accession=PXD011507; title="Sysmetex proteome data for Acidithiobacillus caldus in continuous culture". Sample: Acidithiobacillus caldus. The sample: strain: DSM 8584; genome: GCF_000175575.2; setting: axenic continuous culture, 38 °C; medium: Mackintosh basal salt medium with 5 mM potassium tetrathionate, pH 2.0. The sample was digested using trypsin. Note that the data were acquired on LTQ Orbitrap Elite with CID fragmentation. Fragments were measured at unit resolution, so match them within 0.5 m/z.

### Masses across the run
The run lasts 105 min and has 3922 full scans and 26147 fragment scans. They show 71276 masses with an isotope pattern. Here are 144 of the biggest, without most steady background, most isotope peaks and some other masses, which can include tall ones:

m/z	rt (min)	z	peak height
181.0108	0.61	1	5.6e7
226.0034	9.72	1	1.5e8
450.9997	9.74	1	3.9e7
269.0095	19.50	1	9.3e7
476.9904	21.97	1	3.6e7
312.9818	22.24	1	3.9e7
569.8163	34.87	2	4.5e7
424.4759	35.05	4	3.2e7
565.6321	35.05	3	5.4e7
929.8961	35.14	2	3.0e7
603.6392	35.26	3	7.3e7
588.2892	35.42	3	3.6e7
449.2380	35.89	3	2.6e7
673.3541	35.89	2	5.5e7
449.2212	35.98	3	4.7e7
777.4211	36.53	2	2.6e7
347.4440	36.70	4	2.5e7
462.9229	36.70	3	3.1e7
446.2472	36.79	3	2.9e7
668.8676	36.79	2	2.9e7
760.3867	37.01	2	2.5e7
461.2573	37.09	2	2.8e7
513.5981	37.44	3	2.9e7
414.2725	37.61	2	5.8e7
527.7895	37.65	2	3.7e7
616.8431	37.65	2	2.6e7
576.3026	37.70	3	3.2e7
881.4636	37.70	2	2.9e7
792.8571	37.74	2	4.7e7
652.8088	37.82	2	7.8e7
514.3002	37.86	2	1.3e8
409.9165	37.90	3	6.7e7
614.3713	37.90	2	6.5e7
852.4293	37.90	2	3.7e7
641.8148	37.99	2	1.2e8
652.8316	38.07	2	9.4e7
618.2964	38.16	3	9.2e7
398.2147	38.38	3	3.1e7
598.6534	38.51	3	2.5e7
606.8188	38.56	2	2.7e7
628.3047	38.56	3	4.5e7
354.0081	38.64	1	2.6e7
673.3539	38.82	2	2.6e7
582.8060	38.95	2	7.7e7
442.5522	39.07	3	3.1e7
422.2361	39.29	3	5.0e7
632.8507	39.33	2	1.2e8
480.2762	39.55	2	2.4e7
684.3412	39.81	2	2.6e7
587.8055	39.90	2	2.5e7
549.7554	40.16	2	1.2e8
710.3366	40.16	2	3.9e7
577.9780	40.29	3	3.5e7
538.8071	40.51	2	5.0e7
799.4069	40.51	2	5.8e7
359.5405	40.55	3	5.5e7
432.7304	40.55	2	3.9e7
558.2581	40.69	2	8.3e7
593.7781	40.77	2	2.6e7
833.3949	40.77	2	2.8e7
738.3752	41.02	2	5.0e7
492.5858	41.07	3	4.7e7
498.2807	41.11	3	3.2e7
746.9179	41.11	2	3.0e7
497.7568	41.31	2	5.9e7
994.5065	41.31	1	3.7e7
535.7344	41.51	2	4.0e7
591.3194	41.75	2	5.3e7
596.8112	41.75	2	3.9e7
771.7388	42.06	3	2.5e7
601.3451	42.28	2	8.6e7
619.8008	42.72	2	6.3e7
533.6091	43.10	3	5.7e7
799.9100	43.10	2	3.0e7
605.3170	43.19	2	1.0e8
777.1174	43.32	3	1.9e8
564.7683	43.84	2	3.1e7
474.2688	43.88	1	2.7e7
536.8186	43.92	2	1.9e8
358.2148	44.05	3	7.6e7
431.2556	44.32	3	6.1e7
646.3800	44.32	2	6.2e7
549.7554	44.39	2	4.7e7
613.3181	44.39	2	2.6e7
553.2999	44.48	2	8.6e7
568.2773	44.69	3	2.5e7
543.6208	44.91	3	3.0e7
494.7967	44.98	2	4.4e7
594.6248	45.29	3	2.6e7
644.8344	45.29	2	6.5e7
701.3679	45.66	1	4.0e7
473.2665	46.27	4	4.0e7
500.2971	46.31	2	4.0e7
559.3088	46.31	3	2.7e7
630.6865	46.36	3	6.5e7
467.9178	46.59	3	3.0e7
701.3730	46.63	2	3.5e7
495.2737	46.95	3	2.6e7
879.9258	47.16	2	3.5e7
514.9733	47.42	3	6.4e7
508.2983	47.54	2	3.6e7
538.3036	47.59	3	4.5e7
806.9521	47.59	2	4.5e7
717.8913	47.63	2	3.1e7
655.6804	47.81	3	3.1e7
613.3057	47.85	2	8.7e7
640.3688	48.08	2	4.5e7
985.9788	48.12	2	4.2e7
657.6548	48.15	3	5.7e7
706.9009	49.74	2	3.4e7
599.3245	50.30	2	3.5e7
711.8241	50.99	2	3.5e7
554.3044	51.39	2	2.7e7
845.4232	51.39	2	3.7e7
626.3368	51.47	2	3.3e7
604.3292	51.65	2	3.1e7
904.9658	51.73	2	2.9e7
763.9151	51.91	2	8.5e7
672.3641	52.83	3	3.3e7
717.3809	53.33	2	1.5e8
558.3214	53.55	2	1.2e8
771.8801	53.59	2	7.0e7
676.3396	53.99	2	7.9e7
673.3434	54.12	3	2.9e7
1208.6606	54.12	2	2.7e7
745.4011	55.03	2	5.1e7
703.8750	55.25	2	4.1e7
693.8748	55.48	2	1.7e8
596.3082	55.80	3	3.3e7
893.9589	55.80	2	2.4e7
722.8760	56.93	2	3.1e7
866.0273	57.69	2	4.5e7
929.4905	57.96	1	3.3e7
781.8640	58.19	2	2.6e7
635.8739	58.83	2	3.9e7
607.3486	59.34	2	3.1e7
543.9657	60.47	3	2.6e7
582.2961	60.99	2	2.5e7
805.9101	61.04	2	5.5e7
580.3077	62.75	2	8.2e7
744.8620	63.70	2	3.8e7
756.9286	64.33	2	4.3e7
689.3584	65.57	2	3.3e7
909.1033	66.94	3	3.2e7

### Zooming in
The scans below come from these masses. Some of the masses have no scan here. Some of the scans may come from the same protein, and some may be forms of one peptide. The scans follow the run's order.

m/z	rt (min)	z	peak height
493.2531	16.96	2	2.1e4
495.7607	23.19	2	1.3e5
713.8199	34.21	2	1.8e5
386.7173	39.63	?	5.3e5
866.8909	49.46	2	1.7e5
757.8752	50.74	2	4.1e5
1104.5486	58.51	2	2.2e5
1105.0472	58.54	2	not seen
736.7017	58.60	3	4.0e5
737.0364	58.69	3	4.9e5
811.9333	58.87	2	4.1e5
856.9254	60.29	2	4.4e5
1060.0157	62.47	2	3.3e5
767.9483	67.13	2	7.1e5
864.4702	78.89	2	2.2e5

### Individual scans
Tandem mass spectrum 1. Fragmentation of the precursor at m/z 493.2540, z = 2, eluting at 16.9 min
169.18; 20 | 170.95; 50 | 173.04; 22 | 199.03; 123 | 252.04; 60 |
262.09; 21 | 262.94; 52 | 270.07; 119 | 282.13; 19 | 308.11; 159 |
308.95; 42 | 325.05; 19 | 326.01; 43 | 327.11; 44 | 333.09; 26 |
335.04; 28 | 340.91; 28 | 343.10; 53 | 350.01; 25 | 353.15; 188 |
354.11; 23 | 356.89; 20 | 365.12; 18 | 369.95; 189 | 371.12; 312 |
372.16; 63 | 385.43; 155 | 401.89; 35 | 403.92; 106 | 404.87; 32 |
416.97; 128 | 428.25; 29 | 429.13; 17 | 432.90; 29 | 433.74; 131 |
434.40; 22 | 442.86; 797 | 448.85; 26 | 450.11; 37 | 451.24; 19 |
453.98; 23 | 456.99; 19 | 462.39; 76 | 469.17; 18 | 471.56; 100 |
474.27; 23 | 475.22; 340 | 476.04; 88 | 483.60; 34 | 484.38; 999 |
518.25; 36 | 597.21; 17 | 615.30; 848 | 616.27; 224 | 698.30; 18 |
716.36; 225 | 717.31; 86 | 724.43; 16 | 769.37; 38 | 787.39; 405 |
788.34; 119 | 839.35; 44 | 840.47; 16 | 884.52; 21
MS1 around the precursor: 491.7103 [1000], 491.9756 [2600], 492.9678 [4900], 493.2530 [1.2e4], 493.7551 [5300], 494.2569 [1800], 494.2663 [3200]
Fragment assignments: 262.09 -> y2, 333.09 -> y3, 518.25 -> y5, 615.30 -> y6, 308.11 -> y6++, 716.36 -> y7, 787.39 -> y8, 884.52 -> y9, 442.86 -> y9++, 199.03 -> b2, 270.07 -> b3, 371.12 -> b4, 839.35 -> b9, 698.30 -> y7-H2O, 769.37 -> y8-H2O, 433.74 -> y9-H2O++, 252.04 -> b3-H2O, 353.15 -> b4-H2O, 450.11 -> b5-H2O, 343.10 -> a4, 484.38 -> prec-H2O++, 372.16 -> b4 isotope, 616.27 -> y6 isotope, 717.31 -> y7 isotope, 788.34 -> y8 isotope, 840.47 -> b9 isotope
Best hit: TPATPGQADK - 99%

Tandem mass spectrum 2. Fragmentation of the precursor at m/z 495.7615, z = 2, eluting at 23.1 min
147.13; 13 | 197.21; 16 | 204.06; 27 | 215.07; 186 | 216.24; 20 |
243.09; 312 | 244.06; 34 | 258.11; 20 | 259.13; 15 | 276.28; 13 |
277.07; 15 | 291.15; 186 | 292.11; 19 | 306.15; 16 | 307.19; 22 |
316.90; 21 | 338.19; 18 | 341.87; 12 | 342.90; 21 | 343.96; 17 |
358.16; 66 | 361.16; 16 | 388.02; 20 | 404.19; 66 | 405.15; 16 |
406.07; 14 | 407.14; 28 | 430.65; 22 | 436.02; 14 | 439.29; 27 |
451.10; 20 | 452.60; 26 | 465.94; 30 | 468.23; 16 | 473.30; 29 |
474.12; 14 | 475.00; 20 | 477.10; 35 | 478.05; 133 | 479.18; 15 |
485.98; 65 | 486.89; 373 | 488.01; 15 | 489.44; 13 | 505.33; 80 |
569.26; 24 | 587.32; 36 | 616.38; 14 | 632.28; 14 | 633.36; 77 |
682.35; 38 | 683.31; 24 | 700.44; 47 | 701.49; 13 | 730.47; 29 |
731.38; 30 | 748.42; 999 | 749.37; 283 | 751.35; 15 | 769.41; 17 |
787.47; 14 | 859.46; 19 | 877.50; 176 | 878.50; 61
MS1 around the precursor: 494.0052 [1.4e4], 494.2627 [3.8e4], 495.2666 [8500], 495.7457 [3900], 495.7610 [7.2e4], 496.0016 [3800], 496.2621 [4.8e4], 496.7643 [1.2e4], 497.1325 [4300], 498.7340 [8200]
Fragment assignments: 204.06 -> y2, 291.15 -> y3, 404.19 -> y4, 505.33 -> y5, 633.36 -> y6, 748.42 -> y7, 877.50 -> y8, 439.29 -> y8++, 243.09 -> b2, 358.16 -> b3, 587.32 -> b5, 700.44 -> b6, 730.47 -> y7-H2O, 731.38 -> y7-NH3, 569.26 -> b5-H2O, 682.35 -> b6-H2O, 215.07 -> a2, 486.89 -> prec-H2O++, 405.15 -> y4 isotope, 701.49 -> b6 isotope, 749.37 -> y7 isotope, 878.50 -> y8 isotope
Best hit: IEDQTISGK - 99%

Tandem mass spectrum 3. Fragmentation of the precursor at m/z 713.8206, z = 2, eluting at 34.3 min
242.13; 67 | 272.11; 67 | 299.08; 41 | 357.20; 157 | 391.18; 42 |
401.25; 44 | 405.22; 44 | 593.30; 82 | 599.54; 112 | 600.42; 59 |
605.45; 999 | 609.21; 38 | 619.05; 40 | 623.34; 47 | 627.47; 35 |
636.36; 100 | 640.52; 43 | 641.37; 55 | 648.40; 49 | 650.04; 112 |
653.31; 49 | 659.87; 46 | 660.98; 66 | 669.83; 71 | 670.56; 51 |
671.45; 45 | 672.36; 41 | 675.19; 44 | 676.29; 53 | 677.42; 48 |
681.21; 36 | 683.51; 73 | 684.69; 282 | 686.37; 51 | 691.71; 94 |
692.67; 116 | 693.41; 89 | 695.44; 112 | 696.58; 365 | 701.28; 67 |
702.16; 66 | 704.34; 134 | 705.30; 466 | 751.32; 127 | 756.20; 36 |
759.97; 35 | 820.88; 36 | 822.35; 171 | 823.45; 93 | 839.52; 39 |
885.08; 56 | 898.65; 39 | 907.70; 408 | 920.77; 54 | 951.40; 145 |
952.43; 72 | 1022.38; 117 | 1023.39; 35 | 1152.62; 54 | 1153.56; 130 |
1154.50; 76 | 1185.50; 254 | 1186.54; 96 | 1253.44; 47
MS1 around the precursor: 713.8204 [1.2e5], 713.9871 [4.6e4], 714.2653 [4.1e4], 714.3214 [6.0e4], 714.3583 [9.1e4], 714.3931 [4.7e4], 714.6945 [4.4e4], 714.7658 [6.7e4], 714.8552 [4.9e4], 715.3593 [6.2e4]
Fragment assignments: 391.18 -> y3, 636.36 -> y5, 751.32 -> y6, 822.35 -> y7, 951.40 -> y8, 1022.38 -> y9, 1185.50 -> y10, 593.30 -> y10++, 242.13 -> b2, 405.22 -> b3, 605.45 -> b5, 676.29 -> b6, 705.30 -> prec-H2O++, 823.45 -> y7 isotope, 952.43 -> y8 isotope, 1023.39 -> y9 isotope, 1186.54 -> y10 isotope
Best hit: LQYAEADNMSER - 99%

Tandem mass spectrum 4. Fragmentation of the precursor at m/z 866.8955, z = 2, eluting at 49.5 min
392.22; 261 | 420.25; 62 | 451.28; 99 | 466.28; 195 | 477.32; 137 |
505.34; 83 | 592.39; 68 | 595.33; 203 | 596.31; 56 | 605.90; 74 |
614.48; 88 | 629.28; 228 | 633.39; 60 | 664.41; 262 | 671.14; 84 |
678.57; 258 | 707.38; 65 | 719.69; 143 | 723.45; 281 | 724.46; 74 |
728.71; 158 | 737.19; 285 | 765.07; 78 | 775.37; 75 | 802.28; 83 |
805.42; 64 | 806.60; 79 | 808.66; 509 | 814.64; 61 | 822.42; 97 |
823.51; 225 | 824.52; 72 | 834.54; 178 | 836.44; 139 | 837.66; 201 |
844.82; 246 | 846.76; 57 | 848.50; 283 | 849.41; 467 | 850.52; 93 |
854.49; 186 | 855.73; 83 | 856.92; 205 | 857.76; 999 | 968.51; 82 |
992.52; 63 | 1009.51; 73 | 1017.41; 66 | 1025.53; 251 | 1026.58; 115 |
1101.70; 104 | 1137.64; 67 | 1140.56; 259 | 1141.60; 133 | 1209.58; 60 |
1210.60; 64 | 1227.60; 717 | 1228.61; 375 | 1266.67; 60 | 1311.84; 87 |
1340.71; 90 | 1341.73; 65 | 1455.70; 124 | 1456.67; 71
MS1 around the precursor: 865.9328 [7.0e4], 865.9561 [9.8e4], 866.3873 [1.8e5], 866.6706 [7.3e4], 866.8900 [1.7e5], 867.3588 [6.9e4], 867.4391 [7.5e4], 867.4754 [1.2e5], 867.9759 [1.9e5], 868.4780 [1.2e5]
Fragment assignments: 466.28 -> y4, 595.33 -> y5, 723.45 -> y6, 854.49 -> y7, 968.51 -> y8, 1025.53 -> y9, 1140.56 -> y10, 1227.60 -> y11, 614.48 -> y11++, 1340.71 -> y12, 671.14 -> y12++, 1455.70 -> y13, 392.22 -> b3, 505.34 -> b4, 592.39 -> b5, 707.38 -> b6, 1009.51 -> b9, 1137.64 -> b10, 1266.67 -> b11, 836.44 -> y7-H2O, 1209.58 -> y11-H2O, 1210.60 -> y11-NH3, 992.52 -> b9-NH3, 477.32 -> a4, 857.76 -> prec-H2O++, 596.31 -> y5 isotope, 724.46 -> y6 isotope, 1026.58 -> y9 isotope, 1141.60 -> y10 isotope, 1228.61 -> y11 isotope, 1341.73 -> y12 isotope, 1456.67 -> y13 isotope
Best hit: YLDISDGNMQEGSFR as its M+1 isotope - 99%

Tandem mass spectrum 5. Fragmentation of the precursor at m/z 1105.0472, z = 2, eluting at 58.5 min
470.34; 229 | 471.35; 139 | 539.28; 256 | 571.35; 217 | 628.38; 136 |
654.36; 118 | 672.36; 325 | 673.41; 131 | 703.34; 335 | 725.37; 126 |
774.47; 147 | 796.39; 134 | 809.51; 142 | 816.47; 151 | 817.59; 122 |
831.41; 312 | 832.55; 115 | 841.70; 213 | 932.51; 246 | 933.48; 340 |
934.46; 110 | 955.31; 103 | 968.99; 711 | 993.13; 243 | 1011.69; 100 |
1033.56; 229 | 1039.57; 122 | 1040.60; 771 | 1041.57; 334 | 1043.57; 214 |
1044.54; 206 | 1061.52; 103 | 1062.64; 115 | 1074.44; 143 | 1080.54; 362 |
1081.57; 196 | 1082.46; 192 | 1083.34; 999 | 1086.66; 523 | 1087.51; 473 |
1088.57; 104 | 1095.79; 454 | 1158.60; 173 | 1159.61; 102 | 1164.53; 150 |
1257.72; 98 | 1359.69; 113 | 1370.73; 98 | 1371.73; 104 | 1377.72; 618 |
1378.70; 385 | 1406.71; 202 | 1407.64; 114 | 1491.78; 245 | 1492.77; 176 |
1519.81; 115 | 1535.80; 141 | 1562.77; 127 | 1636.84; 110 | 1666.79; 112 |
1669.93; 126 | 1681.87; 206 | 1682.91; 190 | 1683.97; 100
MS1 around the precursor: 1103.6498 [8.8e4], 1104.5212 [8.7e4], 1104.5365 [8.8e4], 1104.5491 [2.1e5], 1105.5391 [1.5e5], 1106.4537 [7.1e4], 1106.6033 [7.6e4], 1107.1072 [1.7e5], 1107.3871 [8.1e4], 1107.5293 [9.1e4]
Fragment assignments: 539.28 -> y5, 654.36 -> y6, 725.37 -> y7, 796.39 -> y8, 933.48 -> y9, 1080.54 -> y10, 1377.72 -> y13, 1491.78 -> y14, 1562.77 -> y15, 831.41 -> b9, 1669.93 -> b17, 1359.69 -> y13-H2O, 628.38 -> b7-H2O, 1257.72 -> b13-H2O, 1011.69 -> y20++ or b11-H2O, 1095.79 -> prec-H2O++, 832.55 -> b9 isotope, 934.46 -> y9 isotope, 1081.57 -> y10 isotope, 1378.70 -> y13 isotope, 1492.77 -> y14 isotope
Best hit: SVLGAFAANPTVFHAADGSGYR as its M+1 isotope - 90%

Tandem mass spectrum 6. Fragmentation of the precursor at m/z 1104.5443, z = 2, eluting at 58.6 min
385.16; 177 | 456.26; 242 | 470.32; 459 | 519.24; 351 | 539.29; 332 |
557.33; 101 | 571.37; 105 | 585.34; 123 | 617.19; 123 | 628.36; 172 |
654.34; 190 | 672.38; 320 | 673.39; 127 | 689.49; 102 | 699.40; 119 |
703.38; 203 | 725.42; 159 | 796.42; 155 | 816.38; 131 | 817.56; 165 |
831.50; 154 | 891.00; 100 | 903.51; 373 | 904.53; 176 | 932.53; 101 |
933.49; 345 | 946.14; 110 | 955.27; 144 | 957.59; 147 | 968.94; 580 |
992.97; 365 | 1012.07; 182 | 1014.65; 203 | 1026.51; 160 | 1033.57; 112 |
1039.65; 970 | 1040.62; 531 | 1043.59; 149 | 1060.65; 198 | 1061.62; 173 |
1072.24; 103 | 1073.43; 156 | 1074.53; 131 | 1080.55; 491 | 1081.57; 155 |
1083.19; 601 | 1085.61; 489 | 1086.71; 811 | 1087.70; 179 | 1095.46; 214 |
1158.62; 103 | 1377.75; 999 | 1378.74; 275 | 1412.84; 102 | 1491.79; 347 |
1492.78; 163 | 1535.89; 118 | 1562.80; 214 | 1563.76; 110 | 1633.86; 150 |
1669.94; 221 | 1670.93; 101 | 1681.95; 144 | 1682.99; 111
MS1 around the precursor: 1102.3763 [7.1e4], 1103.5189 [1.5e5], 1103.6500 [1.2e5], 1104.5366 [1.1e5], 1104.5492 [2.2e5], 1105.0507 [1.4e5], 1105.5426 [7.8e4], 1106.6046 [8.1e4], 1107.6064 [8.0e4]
Fragment assignments: 539.29 -> y5, 654.34 -> y6, 725.42 -> y7, 796.42 -> y8, 933.49 -> y9, 1080.55 -> y10, 1377.75 -> y13, 1491.79 -> y14, 1562.80 -> y15, 1633.86 -> y16, 817.56 -> y16++, 891.00 -> y17++, 955.27 -> y19++, 831.50 -> b9, 1412.84 -> b14, 1669.94 -> b17, 946.14 -> y19-H2O++, 557.33 -> b6-H2O, 628.36 -> b7-H2O, 699.40 -> b8-H2O, 689.49 -> a8 or y13++, 1095.46 -> prec-H2O++, 1081.57 -> y10 isotope, 1378.74 -> y13 isotope, 1492.78 -> y14 isotope, 1563.76 -> y15 isotope, 1670.93 -> b17 isotope
Best hit: SVLGAFAANPTVFHAADGSGYR - 90%

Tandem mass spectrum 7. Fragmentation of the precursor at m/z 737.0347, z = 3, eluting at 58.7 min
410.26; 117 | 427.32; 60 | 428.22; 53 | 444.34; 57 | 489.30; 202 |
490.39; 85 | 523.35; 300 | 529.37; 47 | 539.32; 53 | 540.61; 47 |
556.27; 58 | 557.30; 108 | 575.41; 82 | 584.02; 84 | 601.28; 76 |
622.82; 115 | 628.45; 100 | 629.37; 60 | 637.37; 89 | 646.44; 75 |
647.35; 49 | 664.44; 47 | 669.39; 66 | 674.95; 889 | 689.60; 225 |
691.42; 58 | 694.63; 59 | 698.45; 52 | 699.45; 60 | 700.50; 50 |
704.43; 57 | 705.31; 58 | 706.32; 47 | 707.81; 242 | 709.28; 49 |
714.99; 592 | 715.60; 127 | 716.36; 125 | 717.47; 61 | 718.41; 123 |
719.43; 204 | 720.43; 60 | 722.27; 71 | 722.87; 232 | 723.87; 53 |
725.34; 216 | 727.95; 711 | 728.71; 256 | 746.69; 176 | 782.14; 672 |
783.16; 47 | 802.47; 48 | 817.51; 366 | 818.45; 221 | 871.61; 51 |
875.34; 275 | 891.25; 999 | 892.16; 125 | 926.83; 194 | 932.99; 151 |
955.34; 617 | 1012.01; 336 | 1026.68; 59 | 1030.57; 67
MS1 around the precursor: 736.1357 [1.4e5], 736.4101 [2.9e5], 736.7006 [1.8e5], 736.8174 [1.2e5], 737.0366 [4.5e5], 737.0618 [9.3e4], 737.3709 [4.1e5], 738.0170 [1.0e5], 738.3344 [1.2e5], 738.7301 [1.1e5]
Against scan 6, this peptide measures about 1.01 Da heavier. Recurring here: that scan's y5, y7, y17++ and y19++.
Fragment assignments: 539.32 -> y5, 725.34 -> y7, 689.60 -> y13++, 746.69 -> y14++, 782.14 -> y15++, 891.25 -> y17++, 926.83 -> y18++, 955.34 -> y19++, 1012.01 -> y20++, 674.95 -> y20+++, 575.41 -> b6, 646.44 -> b7, 1030.57 -> b11, 707.81 -> b14++, 410.26 -> b5-H2O, 557.30 -> b6-H2O, 628.45 -> b7-H2O, 637.37 -> y19+++ or y6-NH3
Best hit: SVLGAFAAN[Deamidated]PTVFHAADGSGYR - 90%

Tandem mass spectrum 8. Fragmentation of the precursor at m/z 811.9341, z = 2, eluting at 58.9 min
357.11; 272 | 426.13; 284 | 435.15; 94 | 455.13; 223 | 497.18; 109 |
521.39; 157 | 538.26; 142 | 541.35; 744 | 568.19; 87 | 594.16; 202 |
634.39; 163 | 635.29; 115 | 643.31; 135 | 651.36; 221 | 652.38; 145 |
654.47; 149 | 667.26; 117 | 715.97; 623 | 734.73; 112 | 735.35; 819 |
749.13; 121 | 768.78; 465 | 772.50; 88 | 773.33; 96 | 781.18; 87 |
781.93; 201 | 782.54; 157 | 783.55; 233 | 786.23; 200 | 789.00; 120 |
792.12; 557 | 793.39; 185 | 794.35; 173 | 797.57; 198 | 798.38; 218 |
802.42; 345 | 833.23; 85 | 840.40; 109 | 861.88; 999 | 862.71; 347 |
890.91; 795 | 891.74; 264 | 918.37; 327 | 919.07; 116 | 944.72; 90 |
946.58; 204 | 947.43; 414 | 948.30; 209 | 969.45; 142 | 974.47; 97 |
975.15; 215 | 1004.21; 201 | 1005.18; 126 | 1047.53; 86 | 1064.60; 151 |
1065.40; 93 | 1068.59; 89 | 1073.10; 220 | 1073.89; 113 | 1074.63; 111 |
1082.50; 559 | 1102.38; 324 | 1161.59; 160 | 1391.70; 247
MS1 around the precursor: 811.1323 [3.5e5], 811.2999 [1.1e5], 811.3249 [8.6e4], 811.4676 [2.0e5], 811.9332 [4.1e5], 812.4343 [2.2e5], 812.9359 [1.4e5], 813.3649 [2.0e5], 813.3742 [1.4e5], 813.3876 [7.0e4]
Fragment assignments: 541.35 -> y5, 654.47 -> y6, 946.58 -> y8, 1074.63 -> y9, 840.40 -> b7, 969.45 -> b8, 1082.50 -> b9, 1391.70 -> b12, 1064.60 -> b9-H2O, 783.55 -> y7 or y13++, 1161.59 -> y10 or b10-H2O, 1065.40 -> b9-H2O isotope
Best hit: GYQISQYEIPIVGR - 90%

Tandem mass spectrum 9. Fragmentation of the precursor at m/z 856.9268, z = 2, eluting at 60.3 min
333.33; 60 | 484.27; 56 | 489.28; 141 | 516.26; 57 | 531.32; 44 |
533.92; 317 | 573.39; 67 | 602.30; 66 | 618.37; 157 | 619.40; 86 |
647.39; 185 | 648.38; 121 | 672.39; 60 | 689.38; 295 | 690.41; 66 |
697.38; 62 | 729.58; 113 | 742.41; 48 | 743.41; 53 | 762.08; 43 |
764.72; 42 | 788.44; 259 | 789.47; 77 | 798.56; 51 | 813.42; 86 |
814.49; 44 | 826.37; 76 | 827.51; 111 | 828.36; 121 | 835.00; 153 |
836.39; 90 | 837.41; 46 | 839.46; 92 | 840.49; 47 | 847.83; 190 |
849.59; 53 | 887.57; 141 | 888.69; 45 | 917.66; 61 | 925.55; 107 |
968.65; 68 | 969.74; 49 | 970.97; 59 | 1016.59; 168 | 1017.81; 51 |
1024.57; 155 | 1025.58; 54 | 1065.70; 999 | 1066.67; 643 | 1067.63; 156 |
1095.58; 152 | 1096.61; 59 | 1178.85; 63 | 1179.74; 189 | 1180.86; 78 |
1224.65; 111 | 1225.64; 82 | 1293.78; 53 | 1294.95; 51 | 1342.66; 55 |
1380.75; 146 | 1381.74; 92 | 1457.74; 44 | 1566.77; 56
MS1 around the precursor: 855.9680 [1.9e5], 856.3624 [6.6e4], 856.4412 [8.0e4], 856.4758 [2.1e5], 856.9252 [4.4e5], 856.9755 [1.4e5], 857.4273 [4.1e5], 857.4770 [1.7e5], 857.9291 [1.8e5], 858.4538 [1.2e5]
Fragment assignments: 333.33 -> y3, 489.28 -> y5, 618.37 -> y6, 689.38 -> y7, 788.44 -> y8, 887.57 -> y9, 1016.59 -> y10, 1179.74 -> y11, 1342.66 -> y12, 1457.74 -> y13, 729.58 -> y13++, 697.38 -> b6, 826.37 -> b7, 925.55 -> b8, 1024.57 -> b9, 1095.58 -> b10, 1224.65 -> b11, 1380.75 -> b13, 1566.77 -> b15, 672.39 -> y7-NH3, 516.26 -> b5-H2O, 798.56 -> a7, 847.83 -> prec-H2O++, 690.41 -> y7 isotope, 789.47 -> y8 isotope, 888.69 -> y9 isotope, 1025.58 -> b9 isotope, 1096.61 -> b10 isotope, 1180.86 -> y11 isotope, 1225.64 -> b11 isotope, 1381.74 -> b13 isotope
Best hit: ALADYYEVVAEGVDAK - 99%

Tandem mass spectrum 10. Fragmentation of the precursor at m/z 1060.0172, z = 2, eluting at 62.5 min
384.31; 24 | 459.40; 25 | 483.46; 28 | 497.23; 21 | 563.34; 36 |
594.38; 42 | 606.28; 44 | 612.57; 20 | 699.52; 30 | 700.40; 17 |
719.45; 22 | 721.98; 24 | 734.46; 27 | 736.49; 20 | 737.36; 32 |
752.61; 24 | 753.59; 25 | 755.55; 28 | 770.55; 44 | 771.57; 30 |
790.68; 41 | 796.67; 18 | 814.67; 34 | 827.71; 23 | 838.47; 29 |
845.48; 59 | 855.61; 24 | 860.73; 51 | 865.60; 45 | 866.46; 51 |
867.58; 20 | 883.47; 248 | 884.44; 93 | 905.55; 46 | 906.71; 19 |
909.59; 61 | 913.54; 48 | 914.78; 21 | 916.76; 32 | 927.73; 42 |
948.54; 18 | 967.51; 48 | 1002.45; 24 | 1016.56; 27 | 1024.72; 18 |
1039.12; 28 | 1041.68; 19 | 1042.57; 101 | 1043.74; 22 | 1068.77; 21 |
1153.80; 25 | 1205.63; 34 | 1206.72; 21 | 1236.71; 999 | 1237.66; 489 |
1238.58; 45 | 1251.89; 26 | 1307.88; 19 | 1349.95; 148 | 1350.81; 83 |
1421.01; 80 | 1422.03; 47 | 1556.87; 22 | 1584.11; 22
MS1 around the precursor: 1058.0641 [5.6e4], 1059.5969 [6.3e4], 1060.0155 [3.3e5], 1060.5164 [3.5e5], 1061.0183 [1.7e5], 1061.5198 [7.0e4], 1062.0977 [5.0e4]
Fragment assignments: 563.34 -> y5, 719.45 -> y7, 790.68 -> y8, 905.55 -> y9, 1068.77 -> y10, 1236.71 -> y12, 1349.95 -> y13, 1421.01 -> y14, 1584.11 -> y15, 699.52 -> b5, 770.55 -> b6, 883.47 -> b7, 1556.87 -> b14, 752.61 -> b6-H2O, 753.59 -> b6-NH3, 865.60 -> b7-H2O, 866.46 -> b7-NH3, 855.61 -> a7, 700.40 -> b5 isotope, 867.58 -> b7-NH3 isotope, 884.44 -> b7 isotope, 906.71 -> y9 isotope, 1237.66 -> y12 isotope, 1350.81 -> y13 isotope, 1422.03 -> y14 isotope
Best hit: FMEQYALPAYDAGVLTSSR - 99%

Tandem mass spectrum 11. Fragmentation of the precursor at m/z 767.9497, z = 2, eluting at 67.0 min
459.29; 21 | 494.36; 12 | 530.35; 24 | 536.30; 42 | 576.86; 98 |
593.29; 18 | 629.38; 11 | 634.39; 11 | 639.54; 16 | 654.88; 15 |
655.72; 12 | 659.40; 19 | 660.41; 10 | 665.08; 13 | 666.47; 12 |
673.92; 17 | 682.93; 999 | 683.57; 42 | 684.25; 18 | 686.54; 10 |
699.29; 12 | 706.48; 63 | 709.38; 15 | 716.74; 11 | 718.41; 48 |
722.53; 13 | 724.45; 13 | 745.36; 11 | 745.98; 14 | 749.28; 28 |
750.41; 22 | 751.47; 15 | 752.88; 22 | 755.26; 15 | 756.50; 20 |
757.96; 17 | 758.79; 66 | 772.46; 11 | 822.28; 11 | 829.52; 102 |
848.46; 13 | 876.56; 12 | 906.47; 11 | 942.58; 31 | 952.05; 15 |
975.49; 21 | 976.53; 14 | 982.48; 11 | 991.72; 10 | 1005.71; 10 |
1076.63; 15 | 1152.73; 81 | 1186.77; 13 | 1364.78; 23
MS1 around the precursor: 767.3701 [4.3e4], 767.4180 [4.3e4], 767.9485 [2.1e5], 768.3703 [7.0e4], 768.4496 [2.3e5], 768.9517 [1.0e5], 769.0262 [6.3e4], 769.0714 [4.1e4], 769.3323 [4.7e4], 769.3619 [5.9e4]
Fragment assignments: 459.29 -> y5, 530.35 -> y6, 829.52 -> y9, 942.58 -> y10, 1152.73 -> y12, 576.86 -> y12++, 1364.78 -> y14, 682.93 -> y14++, 718.41 -> y15++, 706.48 -> b7
Best hit: VAPDPLLGLEAGLAAK - 99%

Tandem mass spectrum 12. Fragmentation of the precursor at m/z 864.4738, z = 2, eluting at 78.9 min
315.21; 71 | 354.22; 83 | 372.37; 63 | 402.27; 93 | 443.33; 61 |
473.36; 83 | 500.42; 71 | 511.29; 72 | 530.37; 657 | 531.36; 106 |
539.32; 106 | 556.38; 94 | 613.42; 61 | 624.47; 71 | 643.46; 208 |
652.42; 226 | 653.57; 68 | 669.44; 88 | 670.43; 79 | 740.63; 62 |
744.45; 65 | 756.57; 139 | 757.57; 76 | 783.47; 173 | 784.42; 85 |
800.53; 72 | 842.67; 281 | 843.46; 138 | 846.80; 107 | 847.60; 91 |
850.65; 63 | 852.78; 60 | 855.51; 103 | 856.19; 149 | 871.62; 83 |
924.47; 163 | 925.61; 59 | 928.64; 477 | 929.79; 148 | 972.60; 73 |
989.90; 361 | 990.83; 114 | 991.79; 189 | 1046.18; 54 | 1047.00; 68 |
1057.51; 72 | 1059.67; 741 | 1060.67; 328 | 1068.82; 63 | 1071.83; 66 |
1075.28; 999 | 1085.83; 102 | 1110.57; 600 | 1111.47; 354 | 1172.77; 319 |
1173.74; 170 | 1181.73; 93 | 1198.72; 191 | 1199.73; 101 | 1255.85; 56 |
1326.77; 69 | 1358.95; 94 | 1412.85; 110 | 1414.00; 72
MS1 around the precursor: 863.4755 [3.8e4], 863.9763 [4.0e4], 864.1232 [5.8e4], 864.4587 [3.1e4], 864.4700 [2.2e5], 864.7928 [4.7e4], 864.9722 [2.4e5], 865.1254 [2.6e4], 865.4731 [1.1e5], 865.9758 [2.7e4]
Fragment assignments: 402.27 -> y3, 473.36 -> y4, 530.37 -> y5, 643.46 -> y6, 756.57 -> y7, 871.62 -> y8, 928.64 -> y9, 1059.67 -> y10, 1172.77 -> y11, 1358.95 -> y12, 556.38 -> b5, 669.44 -> b6, 800.53 -> b7, 972.60 -> b9, 1198.72 -> b11, 1255.85 -> b12, 1326.77 -> b13, 539.32 -> b5-NH3, 652.42 -> b6-NH3, 783.47 -> b7-NH3, 1181.73 -> b11-NH3, 855.51 -> prec-H2O++, 531.36 -> y5 isotope, 653.57 -> b6-NH3 isotope, 757.57 -> y7 isotope, 784.42 -> b7-NH3 isotope, 929.79 -> y9 isotope, 1060.67 -> y10 isotope, 1173.74 -> y11 isotope, 1199.73 -> b11 isotope
Best hit: LAANWIMGDLLGALNR - 99%

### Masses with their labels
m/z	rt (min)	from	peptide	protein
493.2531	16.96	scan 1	TPATPGQADK	Aminopeptidase N (A0A1E7Z0Z7)
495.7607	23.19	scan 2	IEDQTISGK	gatB
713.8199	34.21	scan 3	LQYAEADNMSER	Aminopeptidase N (A0A1E7Z0Z7)
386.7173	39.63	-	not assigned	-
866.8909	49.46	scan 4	YLDISDGNMQEGSFR as its M+1 isotope	gatB
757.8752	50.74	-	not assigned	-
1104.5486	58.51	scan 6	SVLGAFAANPTVFHAADGSGYR	Aminopeptidase N (A0A1E7Z0Z7)
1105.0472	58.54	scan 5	SVLGAFAANPTVFHAADGSGYR as its M+1 isotope	Aminopeptidase N (A0A1E7Z0Z7)
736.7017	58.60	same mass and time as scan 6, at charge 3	SVLGAFAANPTVFHAADGSGYR	Aminopeptidase N (A0A1E7Z0Z7)
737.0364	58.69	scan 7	SVLGAFAAN[Deamidated]PTVFHAADGSGYR	Aminopeptidase N (A0A1E7Z0Z7)
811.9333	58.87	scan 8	GYQISQYEIPIVGR	gatB
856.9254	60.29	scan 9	ALADYYEVVAEGVDAK	gatB
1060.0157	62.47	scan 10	FMEQYALPAYDAGVLTSSR	gatB
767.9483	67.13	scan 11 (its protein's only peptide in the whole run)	VAPDPLLGLEAGLAAK	tqo (rests on one peptide)
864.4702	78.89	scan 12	LAANWIMGDLLGALNR	gatB

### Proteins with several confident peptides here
- Scans 1, 3, 5, 6 and 7: 3 peptides of Aminopeptidase N (BAE30_02460, A0A1E7Z0Z7). These scans cover residues 471-480, 704-715 and 786-807 of its 877 residues.
- Scans 2, 4, 8, 9, 10 and 12: 6 peptides of Aspartyl/glutamyl-tRNA(Asn/Gln) amidotransferase subunit B (gatB, A0A1E7YM03). These scans cover residues 89-102, 179-193, 305-355 and 377-385 of its 477 residues.